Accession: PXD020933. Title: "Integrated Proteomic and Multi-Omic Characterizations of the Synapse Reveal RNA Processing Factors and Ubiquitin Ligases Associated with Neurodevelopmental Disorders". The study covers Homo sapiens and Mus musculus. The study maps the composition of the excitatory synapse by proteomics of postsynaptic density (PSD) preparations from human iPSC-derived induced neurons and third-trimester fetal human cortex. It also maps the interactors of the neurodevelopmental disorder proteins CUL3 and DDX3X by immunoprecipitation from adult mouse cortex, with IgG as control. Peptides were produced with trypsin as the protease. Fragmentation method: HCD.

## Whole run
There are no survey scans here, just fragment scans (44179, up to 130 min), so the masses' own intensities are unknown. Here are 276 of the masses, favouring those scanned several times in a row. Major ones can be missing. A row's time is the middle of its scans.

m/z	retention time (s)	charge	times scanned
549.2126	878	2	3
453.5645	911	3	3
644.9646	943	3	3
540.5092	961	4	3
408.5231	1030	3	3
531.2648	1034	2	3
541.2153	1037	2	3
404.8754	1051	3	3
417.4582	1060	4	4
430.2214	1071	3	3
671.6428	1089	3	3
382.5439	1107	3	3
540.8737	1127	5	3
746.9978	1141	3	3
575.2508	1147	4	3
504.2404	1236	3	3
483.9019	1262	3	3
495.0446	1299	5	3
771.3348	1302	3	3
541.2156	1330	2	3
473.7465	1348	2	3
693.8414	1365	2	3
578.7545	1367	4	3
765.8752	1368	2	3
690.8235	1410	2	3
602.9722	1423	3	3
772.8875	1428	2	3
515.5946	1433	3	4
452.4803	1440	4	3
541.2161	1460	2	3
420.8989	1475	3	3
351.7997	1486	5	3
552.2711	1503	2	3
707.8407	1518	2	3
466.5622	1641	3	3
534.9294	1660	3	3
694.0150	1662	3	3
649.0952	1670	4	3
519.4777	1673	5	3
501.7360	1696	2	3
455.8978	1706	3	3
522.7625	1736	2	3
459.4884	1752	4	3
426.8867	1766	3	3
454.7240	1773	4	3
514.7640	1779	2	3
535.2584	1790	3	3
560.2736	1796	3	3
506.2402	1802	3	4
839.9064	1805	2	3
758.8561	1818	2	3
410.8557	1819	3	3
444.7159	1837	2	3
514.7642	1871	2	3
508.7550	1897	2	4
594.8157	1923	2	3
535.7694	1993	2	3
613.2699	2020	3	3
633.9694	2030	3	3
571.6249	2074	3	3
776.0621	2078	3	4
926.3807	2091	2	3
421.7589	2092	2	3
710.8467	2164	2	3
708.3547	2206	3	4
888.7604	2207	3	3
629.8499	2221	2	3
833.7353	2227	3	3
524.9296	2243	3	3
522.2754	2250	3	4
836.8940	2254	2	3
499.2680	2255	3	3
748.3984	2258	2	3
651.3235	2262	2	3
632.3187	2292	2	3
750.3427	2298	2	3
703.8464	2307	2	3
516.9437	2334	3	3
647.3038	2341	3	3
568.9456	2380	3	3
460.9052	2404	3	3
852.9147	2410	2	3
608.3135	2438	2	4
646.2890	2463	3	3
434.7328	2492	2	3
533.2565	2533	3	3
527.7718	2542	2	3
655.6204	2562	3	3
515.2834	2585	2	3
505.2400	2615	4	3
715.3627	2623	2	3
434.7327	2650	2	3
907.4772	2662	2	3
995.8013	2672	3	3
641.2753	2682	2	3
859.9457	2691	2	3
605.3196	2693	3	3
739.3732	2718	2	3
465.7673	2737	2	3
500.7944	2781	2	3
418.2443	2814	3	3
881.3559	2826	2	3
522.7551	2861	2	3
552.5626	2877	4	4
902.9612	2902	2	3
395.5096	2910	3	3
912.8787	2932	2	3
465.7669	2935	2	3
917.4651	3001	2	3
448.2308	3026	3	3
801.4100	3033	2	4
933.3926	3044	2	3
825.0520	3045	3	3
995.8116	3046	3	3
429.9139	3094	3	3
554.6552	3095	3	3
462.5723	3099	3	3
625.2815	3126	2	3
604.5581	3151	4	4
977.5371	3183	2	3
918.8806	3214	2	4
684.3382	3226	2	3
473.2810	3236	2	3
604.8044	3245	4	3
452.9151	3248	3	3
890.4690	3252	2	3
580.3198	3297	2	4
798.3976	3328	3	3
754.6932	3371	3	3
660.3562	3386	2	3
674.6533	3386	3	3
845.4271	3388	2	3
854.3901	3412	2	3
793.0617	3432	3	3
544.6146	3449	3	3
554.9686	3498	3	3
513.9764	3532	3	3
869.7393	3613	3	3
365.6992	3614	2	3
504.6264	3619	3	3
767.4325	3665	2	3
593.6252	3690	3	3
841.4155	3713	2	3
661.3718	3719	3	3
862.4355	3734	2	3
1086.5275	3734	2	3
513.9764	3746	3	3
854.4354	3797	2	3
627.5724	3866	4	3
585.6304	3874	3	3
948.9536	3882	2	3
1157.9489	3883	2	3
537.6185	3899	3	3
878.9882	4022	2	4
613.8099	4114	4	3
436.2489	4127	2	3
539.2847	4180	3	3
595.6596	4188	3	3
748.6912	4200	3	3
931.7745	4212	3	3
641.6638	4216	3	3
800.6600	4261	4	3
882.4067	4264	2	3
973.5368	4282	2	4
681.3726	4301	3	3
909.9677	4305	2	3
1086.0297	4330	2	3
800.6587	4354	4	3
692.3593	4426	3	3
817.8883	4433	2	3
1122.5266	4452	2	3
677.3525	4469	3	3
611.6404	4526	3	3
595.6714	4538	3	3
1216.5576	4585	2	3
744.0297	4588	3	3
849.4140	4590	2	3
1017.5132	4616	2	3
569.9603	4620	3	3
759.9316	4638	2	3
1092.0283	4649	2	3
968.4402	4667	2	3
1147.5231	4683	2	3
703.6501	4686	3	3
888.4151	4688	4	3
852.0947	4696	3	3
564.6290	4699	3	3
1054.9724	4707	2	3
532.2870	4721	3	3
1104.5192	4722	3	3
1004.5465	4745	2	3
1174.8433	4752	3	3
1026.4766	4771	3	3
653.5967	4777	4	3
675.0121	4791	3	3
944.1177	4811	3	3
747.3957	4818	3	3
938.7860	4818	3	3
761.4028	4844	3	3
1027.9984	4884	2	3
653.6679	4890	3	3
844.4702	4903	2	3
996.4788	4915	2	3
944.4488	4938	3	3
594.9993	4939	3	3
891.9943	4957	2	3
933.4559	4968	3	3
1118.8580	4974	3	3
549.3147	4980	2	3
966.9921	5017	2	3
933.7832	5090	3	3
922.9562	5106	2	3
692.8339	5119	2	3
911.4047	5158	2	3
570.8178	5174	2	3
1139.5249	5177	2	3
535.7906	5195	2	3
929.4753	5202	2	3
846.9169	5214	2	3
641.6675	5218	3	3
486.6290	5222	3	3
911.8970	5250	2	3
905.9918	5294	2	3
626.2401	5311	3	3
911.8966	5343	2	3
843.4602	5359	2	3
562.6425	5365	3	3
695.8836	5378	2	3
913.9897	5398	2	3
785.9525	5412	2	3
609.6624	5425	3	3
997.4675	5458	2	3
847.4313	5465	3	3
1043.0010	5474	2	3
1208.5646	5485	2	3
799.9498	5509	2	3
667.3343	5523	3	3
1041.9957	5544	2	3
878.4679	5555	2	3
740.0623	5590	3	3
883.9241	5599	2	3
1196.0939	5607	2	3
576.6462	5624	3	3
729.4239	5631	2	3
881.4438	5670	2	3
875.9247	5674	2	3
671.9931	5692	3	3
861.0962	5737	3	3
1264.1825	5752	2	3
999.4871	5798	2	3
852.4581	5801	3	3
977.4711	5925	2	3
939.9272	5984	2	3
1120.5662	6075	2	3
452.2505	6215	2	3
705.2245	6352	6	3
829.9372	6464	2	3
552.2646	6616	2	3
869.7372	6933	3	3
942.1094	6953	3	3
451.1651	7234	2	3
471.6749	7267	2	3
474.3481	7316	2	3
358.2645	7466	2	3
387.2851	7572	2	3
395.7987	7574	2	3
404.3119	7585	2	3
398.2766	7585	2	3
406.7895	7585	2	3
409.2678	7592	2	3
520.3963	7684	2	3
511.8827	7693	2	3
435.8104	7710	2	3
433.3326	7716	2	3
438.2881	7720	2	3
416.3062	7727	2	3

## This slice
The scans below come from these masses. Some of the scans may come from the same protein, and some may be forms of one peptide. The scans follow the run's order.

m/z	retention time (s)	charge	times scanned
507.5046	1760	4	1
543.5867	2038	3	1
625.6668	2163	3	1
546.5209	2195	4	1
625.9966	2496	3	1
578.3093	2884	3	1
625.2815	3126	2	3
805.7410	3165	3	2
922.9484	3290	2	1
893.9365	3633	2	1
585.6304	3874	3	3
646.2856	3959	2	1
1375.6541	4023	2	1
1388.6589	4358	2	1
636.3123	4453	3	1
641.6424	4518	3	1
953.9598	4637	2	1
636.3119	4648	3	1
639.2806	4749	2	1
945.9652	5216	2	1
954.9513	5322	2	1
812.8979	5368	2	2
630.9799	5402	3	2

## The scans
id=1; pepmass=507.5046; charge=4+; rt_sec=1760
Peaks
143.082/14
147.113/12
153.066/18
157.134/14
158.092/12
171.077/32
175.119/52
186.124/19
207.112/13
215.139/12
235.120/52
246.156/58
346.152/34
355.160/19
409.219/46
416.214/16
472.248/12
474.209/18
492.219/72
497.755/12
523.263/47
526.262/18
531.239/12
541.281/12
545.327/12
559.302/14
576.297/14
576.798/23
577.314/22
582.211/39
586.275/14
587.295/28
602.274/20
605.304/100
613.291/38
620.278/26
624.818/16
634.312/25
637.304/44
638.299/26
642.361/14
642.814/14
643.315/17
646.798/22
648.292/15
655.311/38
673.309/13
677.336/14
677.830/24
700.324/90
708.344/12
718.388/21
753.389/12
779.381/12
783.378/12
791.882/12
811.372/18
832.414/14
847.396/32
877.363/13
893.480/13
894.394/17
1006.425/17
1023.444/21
Possible identities:
  HPEQLITGKEDAANNYAR, 99%
Protein: Tubulin alpha-1A chain (TUBA1A, Q71U36) (or a close relative)
Assigned peaks: AA internal (143.082), y1-NH3 (158.092), y1 (175.119), GK internal (186.124), IT internal (215.139), b2 (235.120), y2 (246.156), b3-H2O (346.152), PEQ internal (355.160), y3 (409.219), TGKE internal (416.214), b4-H2O (474.209), b4 (492.219), y4 (523.263), b5-H2O (587.295), b5 (605.304), y5-NH3 (620.278), b11(2+) (624.818), y5 (637.304), y12-NH3(2+) (646.798), y12(2+) (655.311), y6 (708.344), b6 (718.388), y7 (779.381), y15(2+) (832.414), y9-NH3 (1006.425), y9 (1023.444)

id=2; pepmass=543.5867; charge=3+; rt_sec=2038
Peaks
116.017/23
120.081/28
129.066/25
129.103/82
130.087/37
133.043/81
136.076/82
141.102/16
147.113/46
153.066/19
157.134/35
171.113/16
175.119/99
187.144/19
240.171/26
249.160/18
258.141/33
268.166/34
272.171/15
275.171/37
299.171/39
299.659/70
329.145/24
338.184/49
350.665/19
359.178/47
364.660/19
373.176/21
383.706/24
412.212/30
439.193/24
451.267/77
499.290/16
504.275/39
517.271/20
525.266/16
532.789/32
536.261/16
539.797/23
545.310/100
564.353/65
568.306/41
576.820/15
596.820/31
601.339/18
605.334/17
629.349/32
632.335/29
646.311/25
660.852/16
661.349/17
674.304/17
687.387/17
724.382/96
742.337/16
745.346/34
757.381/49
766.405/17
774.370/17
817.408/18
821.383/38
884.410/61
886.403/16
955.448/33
Possible identities:
  H[Carbamidomethyl]GKYMAC[Carbamidomethyl]C[Carbamidomethyl]LLYR, 40%
  HGK[Carbamidomethyl]YMAC[Carbamidomethyl]C[Carbamidomethyl]LLYR, 25%
  [Carbamidomethyl]-HGKYMAC[Carbamidomethyl]C[Carbamidomethyl]LLYR, 5%
Protein: Tubulin alpha-1A chain (TUBA1A, Q71U36) (or a close relative), if the peptide is right
Assigned peaks for the first candidate: immonium C(cam) (133.043), immonium Y (136.076), y1 (175.119), b5-NH3(2+) (329.145), y2 (338.184), b6-NH3(2+) (364.660), b6(2+) (373.176), y3 (451.267), y4 (564.353), a5 (646.311), b5 (674.304), y5 (724.382), b6 (745.346), y6 (884.410), y7 (955.448)

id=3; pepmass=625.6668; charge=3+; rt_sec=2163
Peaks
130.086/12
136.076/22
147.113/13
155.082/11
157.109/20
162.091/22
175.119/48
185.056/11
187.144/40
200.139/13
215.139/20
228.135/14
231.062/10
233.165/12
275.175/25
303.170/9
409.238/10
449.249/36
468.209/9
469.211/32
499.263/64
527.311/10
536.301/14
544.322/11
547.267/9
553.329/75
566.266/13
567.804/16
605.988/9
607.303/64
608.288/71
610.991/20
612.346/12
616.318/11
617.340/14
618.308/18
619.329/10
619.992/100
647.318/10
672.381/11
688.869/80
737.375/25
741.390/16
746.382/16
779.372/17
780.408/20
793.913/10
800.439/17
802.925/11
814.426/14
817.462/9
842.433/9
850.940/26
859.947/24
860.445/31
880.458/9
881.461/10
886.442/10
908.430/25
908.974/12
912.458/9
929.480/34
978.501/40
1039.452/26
Possible identities:
  RNLDIERPTYTNLNR, 99%
Protein: Tubulin alpha-1A chain (TUBA1A, Q71U36) (or a close relative)
Assigned peaks: immonium Y (136.076), y1-H2O (157.109), y1 (175.119), NL-CO internal (200.139), NL internal (228.135), b7(2+) (449.249), b4 (499.263), y9(2+) (567.804), b5 (612.346), y5 (617.340), parent-NH3(3+) (619.992), y11(2+) (688.869), b12(2+) (737.375), b6 (741.390), y12(2+) (746.382), y6 (780.408), b13(2+) (793.913), y13(2+) (802.925), b14-NH3(2+) (842.433), b14(2+) (850.940), y14(2+) (859.947), y14(2+)+i (860.445), b7-NH3 (880.458), y8 (978.501)

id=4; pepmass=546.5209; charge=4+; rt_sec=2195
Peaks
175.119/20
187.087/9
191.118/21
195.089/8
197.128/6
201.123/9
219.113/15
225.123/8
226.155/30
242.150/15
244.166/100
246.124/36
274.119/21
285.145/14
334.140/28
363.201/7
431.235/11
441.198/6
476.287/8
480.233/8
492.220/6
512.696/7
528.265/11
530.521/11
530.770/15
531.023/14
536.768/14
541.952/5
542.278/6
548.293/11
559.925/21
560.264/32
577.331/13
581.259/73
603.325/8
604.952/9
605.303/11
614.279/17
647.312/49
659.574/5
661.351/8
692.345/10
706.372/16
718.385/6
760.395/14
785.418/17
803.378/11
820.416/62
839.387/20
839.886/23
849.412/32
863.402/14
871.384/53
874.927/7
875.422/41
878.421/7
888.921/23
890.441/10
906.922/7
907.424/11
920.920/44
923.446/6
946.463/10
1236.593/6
Possible identities:
  HGKYM[Oxidation]AC[Carbamidomethyl]C[Carbamidomethyl]LLYRGDVVPK, 90%
Protein: Tubulin alpha-1A chain (TUBA1A, Q71U36) (or a close relative)
Assigned peaks: b2 (195.089), y2-H2O (226.155), y2 (244.166), YRGD internal (492.220), b8(2+) (512.696), parent-CH4SO(4+) (530.521), parent-CH4SO(4+)+i (530.770), parent-CH4SO(4+)+2i (531.023), b14(3+) (581.259), b15(3+) (614.279), b16(3+) (647.312), y14(2+) (849.412), b14(2+) (871.384), b15(2+) (920.920)
Probably mixed in: FADLSEAANR (2+), giving y1 (175.119), b2 (219.113), b3 (334.140), y4 (431.235), y7 (760.395), y8 (875.422), y9 (946.463)

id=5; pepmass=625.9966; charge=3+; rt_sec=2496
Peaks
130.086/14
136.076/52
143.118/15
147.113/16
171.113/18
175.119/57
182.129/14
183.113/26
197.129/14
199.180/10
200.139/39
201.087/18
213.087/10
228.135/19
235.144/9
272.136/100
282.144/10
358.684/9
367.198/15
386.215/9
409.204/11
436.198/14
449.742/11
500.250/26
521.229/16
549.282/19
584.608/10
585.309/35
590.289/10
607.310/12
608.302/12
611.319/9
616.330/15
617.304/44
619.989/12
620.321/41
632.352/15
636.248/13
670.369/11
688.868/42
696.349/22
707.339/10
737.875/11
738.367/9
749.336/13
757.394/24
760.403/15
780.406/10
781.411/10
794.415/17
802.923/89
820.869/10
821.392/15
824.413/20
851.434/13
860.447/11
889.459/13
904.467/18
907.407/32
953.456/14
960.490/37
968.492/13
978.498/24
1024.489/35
Compared with scan 3, this peptide measures about 0.99 Da heavier. Recurring here: scan 3's y1, y6, y8, y11(2+) and y13(2+). Moved by the same mass, divided by the ion's charge: scan 3's b4 to 500.250, b7(2+) to 449.742, b12(2+) to 737.875, b13(2+) to 794.415, b14(2+) to 851.434.
Possible identities:
  RN[Deamidated]LDIERPTYTNLNR, 99%
Protein: Tubulin alpha-1A chain (TUBA1A, Q71U36) (or a close relative)
Assigned peaks: immonium Y (136.076), y1 (175.119), NL-CO internal (200.139), NL internal (228.135), b2 (272.136), b7(2+) (449.742), b4 (500.250), parent-H2O(3+) (619.989), parent-NH3(3+) (620.321), y11(2+) (688.868), b12(2+) (737.875), y6 (780.406), y6+i (781.411), b13(2+) (794.415), y13(2+) (802.923), b14(2+) (851.434), y14(2+) (860.447), y8-H2O (960.490), y8 (978.498)

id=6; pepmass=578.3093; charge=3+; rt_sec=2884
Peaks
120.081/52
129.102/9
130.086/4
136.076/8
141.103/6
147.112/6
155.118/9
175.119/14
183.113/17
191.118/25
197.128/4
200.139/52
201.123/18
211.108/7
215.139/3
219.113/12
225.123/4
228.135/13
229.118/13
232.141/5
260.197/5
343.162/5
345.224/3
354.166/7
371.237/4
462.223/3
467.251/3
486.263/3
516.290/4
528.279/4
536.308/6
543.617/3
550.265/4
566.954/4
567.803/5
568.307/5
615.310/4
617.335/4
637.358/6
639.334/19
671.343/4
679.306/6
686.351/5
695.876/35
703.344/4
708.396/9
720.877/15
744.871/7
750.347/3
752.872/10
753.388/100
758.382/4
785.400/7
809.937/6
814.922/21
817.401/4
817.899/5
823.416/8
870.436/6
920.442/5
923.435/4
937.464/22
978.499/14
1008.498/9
Compared with scan 3, this peptide measures about 142.07 Da lighter. Recurring here: scan 3's y1, y5, y8 and y9(2+).
Possible identities:
  NLDIE[Methyl]RPTYTNLNR, 80%
  NLDIER[Methyl]PTYTNLNR, 5%
Protein: Tubulin alpha-1A chain (TUBA1A, Q71U36) (or a close relative)
Assigned peaks for the first candidate: immonium Y (136.076), y1 (175.119), a2 (200.139), LD-CO internal (201.123), b2-NH3 (211.108), b2 (228.135), LD internal (229.118), b3 (343.162), y4 (516.290), DIE[Methyl]R internal (528.279), y9(2+) (567.803), y9(2+)+i (568.307), y5 (617.335), y10(2+) (639.334), y11(2+) (695.876), y12-NH3(2+) (744.871), y12(2+) (753.388), y13(2+) (809.937), y8 (978.499)

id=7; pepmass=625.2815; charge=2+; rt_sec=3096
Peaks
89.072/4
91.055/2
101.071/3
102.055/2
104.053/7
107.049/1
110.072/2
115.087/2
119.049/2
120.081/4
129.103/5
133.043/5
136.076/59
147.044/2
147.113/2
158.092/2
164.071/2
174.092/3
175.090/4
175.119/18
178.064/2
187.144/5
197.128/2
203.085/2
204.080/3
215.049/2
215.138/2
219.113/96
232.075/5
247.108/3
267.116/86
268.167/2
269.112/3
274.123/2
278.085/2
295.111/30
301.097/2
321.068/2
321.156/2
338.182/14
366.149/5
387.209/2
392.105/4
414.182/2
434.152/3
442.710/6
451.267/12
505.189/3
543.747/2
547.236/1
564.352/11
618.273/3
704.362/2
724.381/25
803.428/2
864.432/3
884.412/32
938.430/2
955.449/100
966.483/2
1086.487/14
Possible identities:
  YMAC[Carbamidomethyl]C[Carbamidomethyl]LLYR, 99%
Protein: Tubulin alpha-1A chain (TUBA1A, Q71U36) (or a close relative)
Assigned peaks: immonium M (104.053), immonium C(cam) (133.043), immonium Y (136.076), y1-NH3 (158.092), MA-CO internal (175.090), y1 (175.119), MA internal (203.085), AC[Carbamidomethyl]-CO internal (204.080), AC[Carbamidomethyl] internal (232.075), a2 (267.116), C[Carbamidomethyl]L internal (274.123), b2 (295.111), C[Carbamidomethyl]C[Carbamidomethyl] internal (321.068), y2-NH3 (321.156), y2 (338.182), b3 (366.149), C[Carbamidomethyl]LL internal (387.209), AC[Carbamidomethyl]C[Carbamidomethyl] internal (392.105), C[Carbamidomethyl]C[Carbamidomethyl]L internal (434.152), y6(2+) (442.710), y3 (451.267), AC[Carbamidomethyl]C[Carbamidomethyl]L internal (505.189), y8(2+) (543.747), C[Carbamidomethyl]C[Carbamidomethyl]LL internal (547.236), y4 (564.352), y5 (724.381), y6 (884.412), y7-NH3 (938.430), y7 (955.449), y8 (1086.487)

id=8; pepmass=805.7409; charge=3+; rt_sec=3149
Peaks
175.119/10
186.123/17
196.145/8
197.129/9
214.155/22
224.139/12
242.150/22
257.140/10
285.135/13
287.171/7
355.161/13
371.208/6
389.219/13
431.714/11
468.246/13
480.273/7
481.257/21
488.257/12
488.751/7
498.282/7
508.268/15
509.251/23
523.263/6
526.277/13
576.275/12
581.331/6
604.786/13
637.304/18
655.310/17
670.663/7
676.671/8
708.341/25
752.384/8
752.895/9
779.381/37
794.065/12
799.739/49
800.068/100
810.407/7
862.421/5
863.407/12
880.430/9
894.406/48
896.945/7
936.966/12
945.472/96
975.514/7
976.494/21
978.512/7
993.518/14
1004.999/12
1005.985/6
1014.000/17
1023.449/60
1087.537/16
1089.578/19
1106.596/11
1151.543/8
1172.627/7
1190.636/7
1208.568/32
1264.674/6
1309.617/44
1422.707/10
Against scan 1, the neutral mass is about 388.21 Da heavier. Shared peaks include scan 1's y1, y4, y5, y6, y7, y9 and y12(2+). Moved by the same mass: scan 1's b4 to 880.430 (b7 here), b5 to 993.518 (b8 here), b6 to 1106.596 (b9 here).
Possible identities:
  QLFHPEQLITGKEDAANNYAR, 99%
Protein: Tubulin alpha-1A chain (TUBA1A, Q71U36) (or a close relative)
Assigned peaks: y1 (175.119), GK internal (186.123), a2 (214.155), b2-H2O (224.139), b2 (242.150), FH-CO internal (257.140), FH internal (285.135), TGK internal (287.171), PEQ internal (355.161), b3-H2O (371.208), b3 (389.219), b7-H2O(2+) (431.714), PEQL internal (468.246), b8-H2O(2+) (488.257), b8-NH3(2+) (488.751), a4 (498.282), b4-H2O (508.268), b4-NH3 (509.251), y4 (523.263), b4 (526.277), y10(2+) (576.275), PEQLI internal (581.331), y11(2+) (604.786), y5 (637.304), y12(2+) (655.310), y6 (708.341), b13-NH3(2+) (752.895), y7 (779.381), parent-H2O(3+) (799.739), parent-NH3(3+) (800.068), b14-NH3(2+) (810.407), b7-H2O (862.421), b7-NH3 (863.407), b7 (880.430), y8 (894.406), y16(2+) (896.945), y17-NH3(2+) (936.966), y17(2+) (945.472), b8-H2O (975.514), b8-NH3 (976.494), b8 (993.518), y18-H2O(2+) (1004.999), y18(2+) (1014.000), y9 (1023.449), y19(2+) (1087.537), b9-NH3 (1089.578), b9 (1106.596), y10 (1151.543), y11 (1208.568), b11 (1264.674), y12 (1309.617), y13 (1422.707)

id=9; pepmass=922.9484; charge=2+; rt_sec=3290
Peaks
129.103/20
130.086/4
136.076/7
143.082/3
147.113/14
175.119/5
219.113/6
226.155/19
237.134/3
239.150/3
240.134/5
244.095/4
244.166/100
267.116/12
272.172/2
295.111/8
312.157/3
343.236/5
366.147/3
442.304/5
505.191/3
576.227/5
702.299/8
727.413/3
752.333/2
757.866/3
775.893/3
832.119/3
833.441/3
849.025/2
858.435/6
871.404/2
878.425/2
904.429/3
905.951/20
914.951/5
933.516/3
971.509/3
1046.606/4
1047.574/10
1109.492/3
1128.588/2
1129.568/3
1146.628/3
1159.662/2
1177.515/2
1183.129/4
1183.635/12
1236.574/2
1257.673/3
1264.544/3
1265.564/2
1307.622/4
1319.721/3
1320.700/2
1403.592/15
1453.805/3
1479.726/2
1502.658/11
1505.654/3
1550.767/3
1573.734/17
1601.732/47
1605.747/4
Against scan 7, this peptide measures about 595.33 Da heavier. Shared peaks include that scan's b2 and b3. Moved by the same mass: that scan's y2 to 933.516 (y8 here), y3 to 1046.606 (y9 here), y4 to 1159.662 (y10 here), y5 to 1319.721 (y11 here), y6 to 1479.726 (y12 here).
Possible identities:
  YMAC[Carbamidomethyl]C[Carbamidomethyl]LLYRGDVVPK, 99%
Protein: Tubulin alpha-1A chain (TUBA1A, Q71U36) (or a close relative)
Assigned peaks: y1-H2O (129.103), y1-NH3 (130.086), immonium Y (136.076), y1 (147.113), y2-H2O (226.155), y2 (244.166), a2 (267.116), b2 (295.111), y3 (343.236), b3 (366.147), y4 (442.304), AC[Carbamidomethyl]C[Carbamidomethyl]L internal (505.191), b11(2+) (702.299), y13(2+) (775.893), y8 (933.516), y9 (1046.606), y10 (1159.662), y11 (1319.721), b11 (1403.592), y12 (1479.726), b12 (1502.658), y13 (1550.767), a13 (1573.734), b13 (1601.732)

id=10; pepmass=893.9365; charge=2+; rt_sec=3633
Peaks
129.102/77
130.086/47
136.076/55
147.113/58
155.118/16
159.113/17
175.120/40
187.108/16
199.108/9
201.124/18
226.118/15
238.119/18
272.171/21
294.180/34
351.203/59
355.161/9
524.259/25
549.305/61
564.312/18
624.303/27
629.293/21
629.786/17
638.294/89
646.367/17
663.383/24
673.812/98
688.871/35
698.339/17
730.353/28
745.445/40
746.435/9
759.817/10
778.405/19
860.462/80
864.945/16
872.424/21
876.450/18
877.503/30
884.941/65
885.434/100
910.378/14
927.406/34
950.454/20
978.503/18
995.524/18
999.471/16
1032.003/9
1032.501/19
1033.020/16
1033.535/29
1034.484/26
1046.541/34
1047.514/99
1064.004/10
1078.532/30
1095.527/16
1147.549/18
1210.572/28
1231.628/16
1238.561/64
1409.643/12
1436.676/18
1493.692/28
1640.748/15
Possible identities:
  RTIQFVDW[Dioxidation]C[Carbamidomethyl]PTGFK, 90%
Protein: Tubulin alpha-1A chain (TUBA1A, Q71U36) (or a close relative)
Assigned peaks: y1-H2O (129.102), y1-NH3 (130.086), y1 (147.113), y2 (294.180), y3 (351.203), y5 (549.305), b5 (646.367), b6 (745.445), b7 (860.462), parent-H2O(2+) (884.941), parent-NH3(2+) (885.434), y7-NH3 (910.378), y7 (927.406), b8 (1078.532), a9 (1210.572), b9 (1238.561), b11 (1436.676), b12 (1493.692), b13 (1640.748)

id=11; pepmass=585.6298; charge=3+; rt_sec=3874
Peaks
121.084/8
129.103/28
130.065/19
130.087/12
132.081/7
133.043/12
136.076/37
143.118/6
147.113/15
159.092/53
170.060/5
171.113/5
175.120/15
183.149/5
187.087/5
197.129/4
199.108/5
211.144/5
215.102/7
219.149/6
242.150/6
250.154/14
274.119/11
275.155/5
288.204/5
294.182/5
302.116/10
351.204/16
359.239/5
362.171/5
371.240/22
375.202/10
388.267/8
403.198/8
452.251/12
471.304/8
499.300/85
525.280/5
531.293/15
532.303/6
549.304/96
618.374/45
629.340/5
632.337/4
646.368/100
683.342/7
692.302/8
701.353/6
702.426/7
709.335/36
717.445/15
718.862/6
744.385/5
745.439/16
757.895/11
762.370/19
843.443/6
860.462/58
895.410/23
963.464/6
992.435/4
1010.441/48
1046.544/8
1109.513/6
Relative to scan 10, this peptide measures about 31.99 Da lighter. Shared peaks include that scan's b5, b6, b7, y1, y2, y3 and y5. Moved by the same mass: scan 10's b8 to 1046.544, y7 to 895.410.
Possible identities:
  RTIQFVDWC[Carbamidomethyl]PTGFK, 99%
Protein: Tubulin alpha-1A chain (TUBA1A, Q71U36) (or a close relative)
Assigned peaks: y1-H2O (129.103), y1-NH3 (130.087), immonium C(cam) (133.043), y1 (147.113), immonium W (159.092), PT-CO internal (171.113), PT internal (199.108), VD internal (215.102), IQ internal (242.150), b4(2+) (250.154), DW-CO internal (274.119), y5(2+) (275.155), y2 (294.182), DW internal (302.116), y3 (351.204), FVD internal (362.171), b3 (371.240), QFV internal (375.202), PTGF internal (403.198), y4 (452.251), a4 (471.304), b4 (499.300), y5-H2O (531.293), y5 (549.304), a5 (618.374), b5-NH3 (629.340), b5 (646.368), y6-NH3 (692.302), y6 (709.335), a6 (717.445), b6 (745.439), b7-NH3 (843.443), b7 (860.462), y7 (895.410), y8-H2O (992.435), y8 (1010.441), b8 (1046.544), y9 (1109.513)

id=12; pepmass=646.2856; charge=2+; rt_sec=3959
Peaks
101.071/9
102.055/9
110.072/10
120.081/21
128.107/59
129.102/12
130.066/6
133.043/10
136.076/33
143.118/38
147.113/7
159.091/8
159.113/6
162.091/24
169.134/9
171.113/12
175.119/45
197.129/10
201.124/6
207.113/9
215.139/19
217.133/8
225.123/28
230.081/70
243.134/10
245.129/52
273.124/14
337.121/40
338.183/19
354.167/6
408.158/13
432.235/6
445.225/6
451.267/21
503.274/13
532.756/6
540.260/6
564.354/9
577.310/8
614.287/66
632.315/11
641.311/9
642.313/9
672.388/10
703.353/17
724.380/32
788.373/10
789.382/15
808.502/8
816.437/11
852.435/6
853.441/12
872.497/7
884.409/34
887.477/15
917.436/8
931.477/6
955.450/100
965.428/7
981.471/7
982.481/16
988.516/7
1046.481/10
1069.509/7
Relative to scan 7, this peptide measures about 42.01 Da heavier. Recurring here: scan 7's y1, y2, y3, y4, y5, y6 and y7. Shifted by that mass: that scan's b2 to 337.121, b3 to 408.158.
Possible identities:
  [Delta:H(2)C(2)]-YM[Oxidation]AC[Carbamidomethyl]C[Carbamidomethyl]LLYR, 90%
Protein: Tubulin alpha-1A chain (TUBA1A, Q71U36) (or a close relative)
Assigned peaks: immonium C(cam) (133.043), immonium Y (136.076), a1 (162.091), y1 (175.119), b2-CH4SO (273.124), b2 (337.121), y2 (338.183), b3 (408.158), y3 (451.267), y4 (564.354), parent-CH4SO(2+) (614.287), y5 (724.380), y6 (884.409), y7 (955.450)

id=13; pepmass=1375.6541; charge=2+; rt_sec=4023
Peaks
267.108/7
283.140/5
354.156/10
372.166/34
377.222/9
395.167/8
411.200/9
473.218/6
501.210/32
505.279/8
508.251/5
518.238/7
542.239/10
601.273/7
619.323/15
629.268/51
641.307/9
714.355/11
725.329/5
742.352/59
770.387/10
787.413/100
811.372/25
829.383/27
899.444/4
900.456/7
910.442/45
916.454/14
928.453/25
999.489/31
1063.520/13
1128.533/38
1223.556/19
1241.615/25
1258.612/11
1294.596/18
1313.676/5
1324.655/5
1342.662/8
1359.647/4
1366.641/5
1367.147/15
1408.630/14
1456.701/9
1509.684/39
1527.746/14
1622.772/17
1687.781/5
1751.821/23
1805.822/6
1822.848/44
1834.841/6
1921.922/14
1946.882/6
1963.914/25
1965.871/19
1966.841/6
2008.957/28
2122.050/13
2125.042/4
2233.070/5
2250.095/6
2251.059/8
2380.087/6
Possible identities:
  AYHEQLSVAEITNAC[Carbamidomethyl]FEPANQMVK, 99%
Protein: Tubulin alpha-1A chain (TUBA1A, Q71U36) (or a close relative)
Assigned peaks: HE internal (267.108), PAN internal (283.140), b3-H2O (354.156), b3 (372.166), y3 (377.222), HEQ internal (395.167), PANQ internal (411.200), a4 (473.218), b4 (501.210), y4 (505.279), HEQL internal (508.251), PANQM internal (542.239), a5 (601.273), y5 (619.323), b5 (629.268), PANQMV internal (641.307), a6 (714.355), b6-NH3 (725.329), b6 (742.352), y7-NH3 (770.387), y7 (787.413), b7-H2O (811.372), b7 (829.383), a8 (900.456), b8-H2O (910.442), y8 (916.454), b8 (928.453), b9 (999.489), y9 (1063.520), b10 (1128.533), y10 (1223.556), b11 (1241.615), y22(2+) (1258.612), y11 (1294.596), b12-H2O (1324.655), b12 (1342.662), parent-H2O(2+) (1366.641), parent-NH3(2+) (1367.147), y12 (1408.630), b13 (1456.701), y13 (1509.684), b14 (1527.746), y14 (1622.772), b15 (1687.781), y15 (1751.821), y16-NH3 (1805.822), y16 (1822.848), b16 (1834.841), y17 (1921.922), y18 (2008.957), y19 (2122.050), y20-NH3 (2233.070), y20 (2250.095)

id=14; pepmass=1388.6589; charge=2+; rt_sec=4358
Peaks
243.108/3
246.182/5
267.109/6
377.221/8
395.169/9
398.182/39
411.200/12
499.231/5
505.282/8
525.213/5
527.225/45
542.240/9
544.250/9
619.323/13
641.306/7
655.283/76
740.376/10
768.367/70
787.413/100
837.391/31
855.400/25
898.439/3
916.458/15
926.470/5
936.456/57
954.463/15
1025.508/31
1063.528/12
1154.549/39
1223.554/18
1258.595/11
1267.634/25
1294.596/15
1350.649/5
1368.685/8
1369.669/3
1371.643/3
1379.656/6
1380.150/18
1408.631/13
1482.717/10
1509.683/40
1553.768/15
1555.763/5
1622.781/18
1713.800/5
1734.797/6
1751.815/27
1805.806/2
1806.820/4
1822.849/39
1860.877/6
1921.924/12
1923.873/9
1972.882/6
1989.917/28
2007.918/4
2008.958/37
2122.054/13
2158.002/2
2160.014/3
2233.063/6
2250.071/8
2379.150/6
Compared with scan 13, this peptide measures about 26.01 Da heavier. Shared peaks include scan 13's y14, y15, y16, y17, y18, y19, y20 and y22(2+). Shifted by that mass: scan 13's b3 to 398.182, b4 to 527.225, b5 to 655.283, b6 to 768.367, b7 to 855.400.
Possible identities:
  [Delta:H(2)C(2)]-AYHEQLSVAEITNAC[Carbamidomethyl]FEPANQMVK, 90%
Protein: Tubulin alpha-1A chain (TUBA1A, Q71U36) (or a close relative)
Assigned peaks: NQ internal (243.108), y2 (246.182), HE internal (267.109), y3 (377.221), HEQ internal (395.169), b3 (398.182), PANQ internal (411.200), a4 (499.231), y4 (505.282), b4 (527.225), PANQM internal (542.240), y5 (619.323), PANQMV internal (641.306), b5 (655.283), a6 (740.376), b6 (768.367), y7 (787.413), b7-H2O (837.391), b7 (855.400), y8-H2O (898.439), y8 (916.458), a8 (926.470), b8-H2O (936.456), b8 (954.463), b9 (1025.508), y9 (1063.528), b10 (1154.549), y10 (1223.554), y22(2+) (1258.595), b11 (1267.634), y11 (1294.596), b12 (1368.685), parent-H2O(2+) (1379.656), parent-NH3(2+) (1380.150), y12 (1408.631), b13 (1482.717), y13 (1509.683), b14 (1553.768), y14 (1622.781), b15 (1713.800), y15-NH3 (1734.797), y15 (1751.815), y16-NH3 (1805.806), y16-NH3+i (1806.820), y16 (1822.849), b16 (1860.877), y17 (1921.924), b17-NH3 (1972.882), b17 (1989.917), y18 (2008.958), y19 (2122.054), b19 (2158.002), y20-NH3 (2233.063), y20 (2250.071), y21 (2379.150)

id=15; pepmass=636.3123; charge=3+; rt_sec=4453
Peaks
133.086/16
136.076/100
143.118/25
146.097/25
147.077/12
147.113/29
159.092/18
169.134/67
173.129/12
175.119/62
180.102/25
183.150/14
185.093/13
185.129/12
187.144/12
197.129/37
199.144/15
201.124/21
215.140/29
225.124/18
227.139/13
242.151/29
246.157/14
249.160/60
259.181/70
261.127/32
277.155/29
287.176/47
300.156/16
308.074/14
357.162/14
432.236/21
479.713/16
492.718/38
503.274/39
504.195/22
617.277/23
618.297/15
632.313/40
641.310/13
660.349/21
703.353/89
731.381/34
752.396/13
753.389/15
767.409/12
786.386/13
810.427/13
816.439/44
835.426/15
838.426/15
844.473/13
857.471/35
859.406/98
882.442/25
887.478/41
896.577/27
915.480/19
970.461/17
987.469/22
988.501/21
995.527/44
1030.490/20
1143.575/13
Possible identities:
  [Delta:H(2)C(2)]-AVC[Carbamidomethyl]M[Oxidation]LSNTTAIAEAWAR, 85%
Protein: Tubulin alpha-1A chain (TUBA1A, Q71U36) (or a close relative)
Assigned peaks: immonium W (159.092), a2 (169.134), y1 (175.119), b2 (197.129), y2 (246.157), b3 (357.162), y3 (432.236), y4 (503.274), b4 (504.195), b5 (617.277), y5 (632.313), y6 (703.353), y7 (816.439), y8 (887.478)

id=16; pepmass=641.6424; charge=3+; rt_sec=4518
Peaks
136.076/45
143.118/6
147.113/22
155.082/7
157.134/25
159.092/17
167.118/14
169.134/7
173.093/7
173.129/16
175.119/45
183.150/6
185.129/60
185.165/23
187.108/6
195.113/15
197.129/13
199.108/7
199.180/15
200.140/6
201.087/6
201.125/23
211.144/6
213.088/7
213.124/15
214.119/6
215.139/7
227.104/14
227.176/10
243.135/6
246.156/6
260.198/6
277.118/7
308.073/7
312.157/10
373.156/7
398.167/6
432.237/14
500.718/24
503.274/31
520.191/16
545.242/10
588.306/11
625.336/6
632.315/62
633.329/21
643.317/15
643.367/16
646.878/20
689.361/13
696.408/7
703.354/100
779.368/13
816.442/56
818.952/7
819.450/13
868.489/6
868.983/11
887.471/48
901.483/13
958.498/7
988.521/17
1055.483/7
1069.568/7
Against scan 15, this peptide measures about 15.99 Da heavier. The peaks in common include that scan's y1, y2, y3, y4, y5, y6, y7 and y8. Moved by the same mass: that scan's b2 to 213.124, b3 to 373.156, b4 to 520.191.
Possible identities:
  [Acetyl]-AVC[Carbamidomethyl]M[Oxidation]LSNTTAIAEAWAR, 85%
Protein: Tubulin alpha-1A chain (TUBA1A, Q71U36) (or a close relative)
Assigned peaks: TA-H2O internal (155.082), immonium W (159.092), TA internal (173.093), LS-CO internal (173.129), y1 (175.119), a2 (185.129), b2-H2O (195.113), AE internal (201.087), LS internal (201.125), b2 (213.124), y2 (246.156), C[Carbamidomethyl]M[Oxidation] internal (308.073), b3 (373.156), y3 (432.237), y4 (503.274), b4 (520.191), y5 (632.315), y6 (703.354), y7 (816.442), y8 (887.471), y9 (988.521)

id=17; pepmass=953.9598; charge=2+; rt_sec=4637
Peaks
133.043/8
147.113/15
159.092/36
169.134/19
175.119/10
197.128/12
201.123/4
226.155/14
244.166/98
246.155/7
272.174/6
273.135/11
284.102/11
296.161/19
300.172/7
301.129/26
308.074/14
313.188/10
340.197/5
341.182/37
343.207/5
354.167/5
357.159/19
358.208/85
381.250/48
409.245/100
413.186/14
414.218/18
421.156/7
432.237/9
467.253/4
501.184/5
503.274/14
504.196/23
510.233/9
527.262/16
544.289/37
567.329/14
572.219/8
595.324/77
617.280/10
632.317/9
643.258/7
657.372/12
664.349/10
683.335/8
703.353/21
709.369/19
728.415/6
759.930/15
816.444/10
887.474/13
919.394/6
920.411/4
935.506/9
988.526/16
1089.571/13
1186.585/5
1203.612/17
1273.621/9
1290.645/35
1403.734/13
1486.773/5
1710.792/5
The same neutral mass as scan 15, at another charge, but 3 min later. Shared peaks include that scan's y1, y2, y3, y4, y5, y6, y7 and y8.
Possible identities:
  [Delta:H(2)C(2)]-AVC[Carbamidomethyl]M[Oxidation]LSNTTAIAEAWAR, 80%
Protein: Tubulin alpha-1A chain (TUBA1A, Q71U36) (or a close relative), if the peptide is right
Assigned peaks: immonium C(cam) (133.043), immonium W (159.092), a2 (169.134), y1 (175.119), b2 (197.128), y2 (246.155), b3 (357.159), C[Carbamidomethyl]M[Oxidation]L internal (421.156), y3 (432.237), y4 (503.274), b4 (504.196), b5 (617.280), y5 (632.317), y6 (703.353), y7 (816.444), y8 (887.474), b8 (919.394), y9 (988.526), y10 (1089.571), y11-NH3 (1186.585), y11 (1203.612), y12-NH3 (1273.621), y12 (1290.645), y13 (1403.734), y14-CH4SO (1486.773), y15 (1710.792)

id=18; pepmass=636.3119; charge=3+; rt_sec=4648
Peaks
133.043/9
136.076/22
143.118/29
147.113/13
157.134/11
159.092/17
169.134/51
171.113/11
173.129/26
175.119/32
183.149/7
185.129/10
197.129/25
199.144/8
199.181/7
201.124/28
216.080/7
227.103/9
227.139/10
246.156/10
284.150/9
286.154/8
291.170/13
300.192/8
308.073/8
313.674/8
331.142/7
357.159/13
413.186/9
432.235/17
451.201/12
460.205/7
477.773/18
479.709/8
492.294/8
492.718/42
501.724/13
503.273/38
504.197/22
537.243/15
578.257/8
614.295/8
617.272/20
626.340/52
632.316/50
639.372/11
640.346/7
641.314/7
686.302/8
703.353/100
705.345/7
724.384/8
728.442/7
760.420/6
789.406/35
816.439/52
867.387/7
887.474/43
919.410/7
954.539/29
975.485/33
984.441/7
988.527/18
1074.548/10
The same precursor as scan 15, but 3 min later. The peaks in common include scan 15's y1, y2, y3, y4, y5, y6, y7 and y8.
Possible identities:
  [Delta:H(2)C(2)]-AVC[Carbamidomethyl]M[Oxidation]LSNTTAIAEAWAR, 85%
Protein: Tubulin alpha-1A chain (TUBA1A, Q71U36) (or a close relative)
Assigned peaks: immonium C(cam) (133.043), AI-CO internal (157.134), immonium W (159.092), a2 (169.134), LS-CO internal (173.129), y1 (175.119), AI internal (185.129), b2 (197.129), LS internal (201.124), y2 (246.156), C[Carbamidomethyl]M[Oxidation] internal (308.073), b3 (357.159), y3 (432.235), y4 (503.273), b4 (504.197), b5 (617.272), y5 (632.316), b6-H2O (686.302), y6 (703.353), y7 (816.439), y8 (887.474), b8 (919.410), y9 (988.527)

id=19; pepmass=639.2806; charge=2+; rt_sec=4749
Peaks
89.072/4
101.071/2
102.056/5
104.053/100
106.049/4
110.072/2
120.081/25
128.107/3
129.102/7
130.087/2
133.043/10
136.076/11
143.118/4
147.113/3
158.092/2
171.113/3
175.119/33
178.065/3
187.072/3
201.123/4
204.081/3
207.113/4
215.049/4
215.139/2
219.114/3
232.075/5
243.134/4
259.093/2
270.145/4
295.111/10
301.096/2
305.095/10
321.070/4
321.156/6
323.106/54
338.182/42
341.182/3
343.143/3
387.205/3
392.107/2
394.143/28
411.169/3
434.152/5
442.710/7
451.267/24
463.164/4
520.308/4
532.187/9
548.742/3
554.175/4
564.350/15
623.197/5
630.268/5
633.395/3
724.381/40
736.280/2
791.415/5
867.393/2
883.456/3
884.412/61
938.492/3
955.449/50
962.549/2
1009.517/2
Compared with scan 7, the neutral mass is about 28.00 Da heavier. Shared peaks include scan 7's y1, y2, y3, y4, y5, y6, y6(2+) and y7. Moved by the same mass: that scan's b2 to 323.106, b3 to 394.143.
Possible identities:
  [Formyl]-YMAC[Carbamidomethyl]C[Carbamidomethyl]LLYR, 85%
Protein: Tubulin alpha-1A chain (TUBA1A, Q71U36) (or a close relative)
Assigned peaks: immonium M (104.053), immonium C(cam) (133.043), immonium Y (136.076), y1-NH3 (158.092), y1 (175.119), AC[Carbamidomethyl]-CO internal (204.081), AC[Carbamidomethyl] internal (232.075), a2 (295.111), b2-H2O (305.095), C[Carbamidomethyl]C[Carbamidomethyl] internal (321.070), y2-NH3 (321.156), b2 (323.106), y2 (338.182), C[Carbamidomethyl]LL internal (387.205), AC[Carbamidomethyl]C[Carbamidomethyl] internal (392.107), b3 (394.143), C[Carbamidomethyl]C[Carbamidomethyl]L internal (434.152), y6(2+) (442.710), y3 (451.267), b4 (554.175), y4 (564.350), parent-H2O(2+) (630.268), y5 (724.381), y6-NH3 (867.393), y6 (884.412), y7 (955.449)

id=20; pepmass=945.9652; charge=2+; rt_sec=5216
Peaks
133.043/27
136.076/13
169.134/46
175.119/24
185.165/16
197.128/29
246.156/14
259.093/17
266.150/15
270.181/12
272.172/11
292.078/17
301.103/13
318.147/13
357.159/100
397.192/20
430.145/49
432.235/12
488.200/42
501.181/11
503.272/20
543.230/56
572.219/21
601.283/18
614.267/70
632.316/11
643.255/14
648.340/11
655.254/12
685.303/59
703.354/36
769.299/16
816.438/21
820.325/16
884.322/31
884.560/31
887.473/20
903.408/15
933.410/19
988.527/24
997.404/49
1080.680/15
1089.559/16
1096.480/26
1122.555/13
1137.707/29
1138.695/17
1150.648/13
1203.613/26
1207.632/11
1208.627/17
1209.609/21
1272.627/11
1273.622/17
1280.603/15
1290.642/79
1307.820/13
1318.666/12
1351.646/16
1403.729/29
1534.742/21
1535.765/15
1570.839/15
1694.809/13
Relative to scan 18, the neutral mass is about 16.00 Da lighter. The peaks in common include scan 18's y2, y3, y4, y5, y6, y7, y8 and y9. Moved by the same mass: scan 18's b4 to 488.200, b5 to 601.283, b8 to 903.408.
Possible identities:
  [Delta:H(2)C(2)]-AVC[Carbamidomethyl]MLSNTTAIAEAWAR, 90%
Protein: Tubulin alpha-1A chain (TUBA1A, Q71U36) (or a close relative)
Assigned peaks: immonium C(cam) (133.043), a2 (169.134), y1 (175.119), b2 (197.128), y2 (246.156), C[Carbamidomethyl]M internal (292.078), b3 (357.159), y3 (432.235), b4 (488.200), y4 (503.272), b5 (601.283), y5 (632.316), y6 (703.354), y7 (816.438), y8 (887.473), b8 (903.408), y9 (988.527), y10 (1089.559), y11 (1203.613), y12-H2O (1272.627), y12-NH3 (1273.622), y12 (1290.642), y13 (1403.729), y15 (1694.809)

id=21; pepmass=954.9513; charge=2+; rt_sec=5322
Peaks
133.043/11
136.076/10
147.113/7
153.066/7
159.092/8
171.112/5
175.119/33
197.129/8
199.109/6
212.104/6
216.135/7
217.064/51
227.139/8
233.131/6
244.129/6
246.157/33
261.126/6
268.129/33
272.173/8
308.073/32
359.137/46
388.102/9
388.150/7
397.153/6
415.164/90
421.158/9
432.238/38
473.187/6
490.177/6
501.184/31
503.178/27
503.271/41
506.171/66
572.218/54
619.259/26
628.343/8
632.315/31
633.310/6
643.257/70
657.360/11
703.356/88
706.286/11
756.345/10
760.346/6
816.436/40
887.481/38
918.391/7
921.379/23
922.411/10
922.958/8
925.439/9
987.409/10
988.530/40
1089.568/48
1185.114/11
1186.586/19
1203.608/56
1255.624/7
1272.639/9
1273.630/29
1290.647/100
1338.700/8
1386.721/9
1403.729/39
Against scan 15, the neutral mass is about 1.97 Da heavier. The peaks in common include scan 15's y1, y2, y3, y4, y5, y6, y7 and y8. Moved by the same mass: scan 15's b3 to 359.137, b4 to 506.171, b5 to 619.259.
Possible identities:
  [Formyl]-AVC[Carbamidomethyl]M[Oxidation]LSNTTAIAEAWAR, 85%
Protein: Tubulin alpha-1A chain (TUBA1A, Q71U36) (or a close relative)
Assigned peaks: immonium C(cam) (133.043), immonium W (159.092), a2 (171.112), y1 (175.119), b2 (199.109), M[Oxidation]L-CO internal (233.131), y2 (246.157), M[Oxidation]L internal (261.126), C[Carbamidomethyl]M[Oxidation] internal (308.073), b3 (359.137), C[Carbamidomethyl]M[Oxidation]L internal (421.158), y3 (432.238), y4 (503.271), b4 (506.171), b5 (619.259), y5 (632.315), y6 (703.356), b6 (706.286), y7 (816.436), y8 (887.481), b8 (921.379), parent-CH4SO(2+) (922.958), y9 (988.530), y10 (1089.568), y11-NH3 (1186.586), y11 (1203.608), y12-H2O (1272.639), y12-NH3 (1273.630), y12 (1290.647), y13-NH3 (1386.721), y13 (1403.729)

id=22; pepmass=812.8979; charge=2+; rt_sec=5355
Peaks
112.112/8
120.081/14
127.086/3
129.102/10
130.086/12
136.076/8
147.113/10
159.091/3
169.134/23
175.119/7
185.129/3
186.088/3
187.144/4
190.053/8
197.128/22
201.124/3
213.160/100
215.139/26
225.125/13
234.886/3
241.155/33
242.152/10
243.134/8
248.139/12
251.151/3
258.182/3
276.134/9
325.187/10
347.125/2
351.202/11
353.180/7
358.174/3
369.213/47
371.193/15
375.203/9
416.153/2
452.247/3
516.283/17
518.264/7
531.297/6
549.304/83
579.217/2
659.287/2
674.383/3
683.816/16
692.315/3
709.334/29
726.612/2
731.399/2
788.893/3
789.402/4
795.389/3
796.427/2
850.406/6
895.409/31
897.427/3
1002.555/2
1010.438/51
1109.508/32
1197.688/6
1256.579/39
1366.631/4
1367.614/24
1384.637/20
Relative to scan 11, this peptide measures about 130.09 Da lighter. Recurring here: scan 11's y1, y3, y4, y5, y6, y7, y8 and y9. Moved by the same mass: scan 11's b3 to 241.155 (b2 here), b4 to 369.213 (b3 here), b5 to 516.283 (b4 here).
Possible identities:
  [Delta:H(2)C(2)]-TIQFVDWC[Carbamidomethyl]PTGFK, 85%
Protein: Tubulin alpha-1A chain (TUBA1A, Q71U36) (or a close relative)
Assigned peaks: immonium F (120.081), y1-H2O (129.102), y1-NH3 (130.086), y1 (147.113), immonium W (159.091), a2 (213.160), b2 (241.155), IQ internal (242.152), QF-CO internal (248.139), QF internal (276.134), y3 (351.202), b3 (369.213), QFV internal (375.203), y4 (452.247), b4 (516.283), y5-H2O (531.297), y5 (549.304), y11-H2O(2+) (683.816), y6 (709.334), y7 (895.409), y8 (1010.438), y9 (1109.508), y10 (1256.579), y11-H2O (1366.631), y11-NH3 (1367.614), y11 (1384.637)

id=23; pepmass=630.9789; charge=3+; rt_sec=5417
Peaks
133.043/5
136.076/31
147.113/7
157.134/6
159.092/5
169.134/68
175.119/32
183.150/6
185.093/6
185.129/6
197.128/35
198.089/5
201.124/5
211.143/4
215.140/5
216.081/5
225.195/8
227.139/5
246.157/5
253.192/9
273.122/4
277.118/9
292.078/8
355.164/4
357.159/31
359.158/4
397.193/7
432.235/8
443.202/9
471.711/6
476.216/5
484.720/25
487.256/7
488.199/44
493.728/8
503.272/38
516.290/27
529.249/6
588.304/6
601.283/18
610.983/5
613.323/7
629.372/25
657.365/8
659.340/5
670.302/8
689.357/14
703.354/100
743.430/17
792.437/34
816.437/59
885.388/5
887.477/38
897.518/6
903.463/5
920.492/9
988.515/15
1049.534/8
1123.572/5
Same neutral mass as scan 20, in a different charge state, but 3 min later. The peaks in common include scan 20's y1, y2, y3, y4, y6, y7, y8 and y9.
Possible identities:
  [Delta:H(2)C(2)]-AVC[Carbamidomethyl]MLSNTTAIAEAWAR, 90%
Protein: Tubulin alpha-1A chain (TUBA1A, Q71U36) (or a close relative)
Assigned peaks: immonium C(cam) (133.043), AI-CO internal (157.134), immonium W (159.092), a2 (169.134), y1 (175.119), AI internal (185.129), b2 (197.128), LS internal (201.124), y2 (246.157), C[Carbamidomethyl]M internal (292.078), b3 (357.159), y3 (432.235), b4 (488.199), y4 (503.272), b5 (601.283), b6-H2O (670.302), y6 (703.354), y7 (816.437), b8-H2O (885.388), y8 (887.477), y9 (988.515)

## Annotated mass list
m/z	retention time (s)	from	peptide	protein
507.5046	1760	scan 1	HPEQLITGKEDAANNYAR	TUBA1A (or a close relative)
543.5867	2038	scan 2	H[Carbamidomethyl]GKYMAC[Carbamidomethyl]C[Carbamidomethyl]LLYR (only a guess)	TUBA1A (or a close relative), if the peptide is right
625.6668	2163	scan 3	RNLDIERPTYTNLNR	TUBA1A (or a close relative)
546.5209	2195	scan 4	HGKYM[Oxidation]AC[Carbamidomethyl]C[Carbamidomethyl]LLYRGDVVPK	TUBA1A (or a close relative)
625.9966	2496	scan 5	RN[Deamidated]LDIERPTYTNLNR	TUBA1A (or a close relative)
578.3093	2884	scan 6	NLDIE[Methyl]RPTYTNLNR (site uncertain)	TUBA1A (or a close relative)
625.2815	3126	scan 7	YMAC[Carbamidomethyl]C[Carbamidomethyl]LLYR	TUBA1A (or a close relative)
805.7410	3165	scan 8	QLFHPEQLITGKEDAANNYAR	TUBA1A (or a close relative)
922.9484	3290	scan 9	YMAC[Carbamidomethyl]C[Carbamidomethyl]LLYRGDVVPK	TUBA1A (or a close relative)
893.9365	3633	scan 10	RTIQFVDW[Dioxidation]C[Carbamidomethyl]PTGFK	TUBA1A (or a close relative)
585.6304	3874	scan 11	RTIQFVDWC[Carbamidomethyl]PTGFK	TUBA1A (or a close relative)
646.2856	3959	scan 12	[Delta:H(2)C(2)]-YM[Oxidation]AC[Carbamidomethyl]C[Carbamidomethyl]LLYR	TUBA1A (or a close relative)
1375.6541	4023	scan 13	AYHEQLSVAEITNAC[Carbamidomethyl]FEPANQMVK	TUBA1A (or a close relative)
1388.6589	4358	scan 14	[Delta:H(2)C(2)]-AYHEQLSVAEITNAC[Carbamidomethyl]FEPANQMVK	TUBA1A (or a close relative)
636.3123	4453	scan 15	[Delta:H(2)C(2)]-AVC[Carbamidomethyl]M[Oxidation]LSNTTAIAEAWAR	TUBA1A (or a close relative)
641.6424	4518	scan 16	[Acetyl]-AVC[Carbamidomethyl]M[Oxidation]LSNTTAIAEAWAR	TUBA1A (or a close relative)
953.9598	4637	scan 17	[Delta:H(2)C(2)]-AVC[Carbamidomethyl]M[Oxidation]LSNTTAIAEAWAR (uncertain)	TUBA1A (or a close relative), if the peptide is right
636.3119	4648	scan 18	[Delta:H(2)C(2)]-AVC[Carbamidomethyl]M[Oxidation]LSNTTAIAEAWAR	TUBA1A (or a close relative)
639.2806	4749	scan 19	[Formyl]-YMAC[Carbamidomethyl]C[Carbamidomethyl]LLYR	TUBA1A (or a close relative)
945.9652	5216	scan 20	[Delta:H(2)C(2)]-AVC[Carbamidomethyl]MLSNTTAIAEAWAR	TUBA1A (or a close relative)
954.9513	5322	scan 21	[Formyl]-AVC[Carbamidomethyl]M[Oxidation]LSNTTAIAEAWAR	TUBA1A (or a close relative)
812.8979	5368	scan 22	[Delta:H(2)C(2)]-TIQFVDWC[Carbamidomethyl]PTGFK	TUBA1A (or a close relative)
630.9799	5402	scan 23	[Delta:H(2)C(2)]-AVC[Carbamidomethyl]MLSNTTAIAEAWAR	TUBA1A (or a close relative)

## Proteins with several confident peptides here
- Scans 1, 3, 4, 5, 6, 7, 8, 9, 10, 11, 12, 13, 14, 15, 16, 18, 19, 20, 21, 22 and 23: 11 peptides of Tubulin alpha-1A chain (TUBA1A, Q71U36). These scans cover residues 85-105, 215-229, 281-304, 309-326, 339-352 and 374-390 of its 451 residues. Each could also come from a close relative. Scans 2 and 17 may belong here too.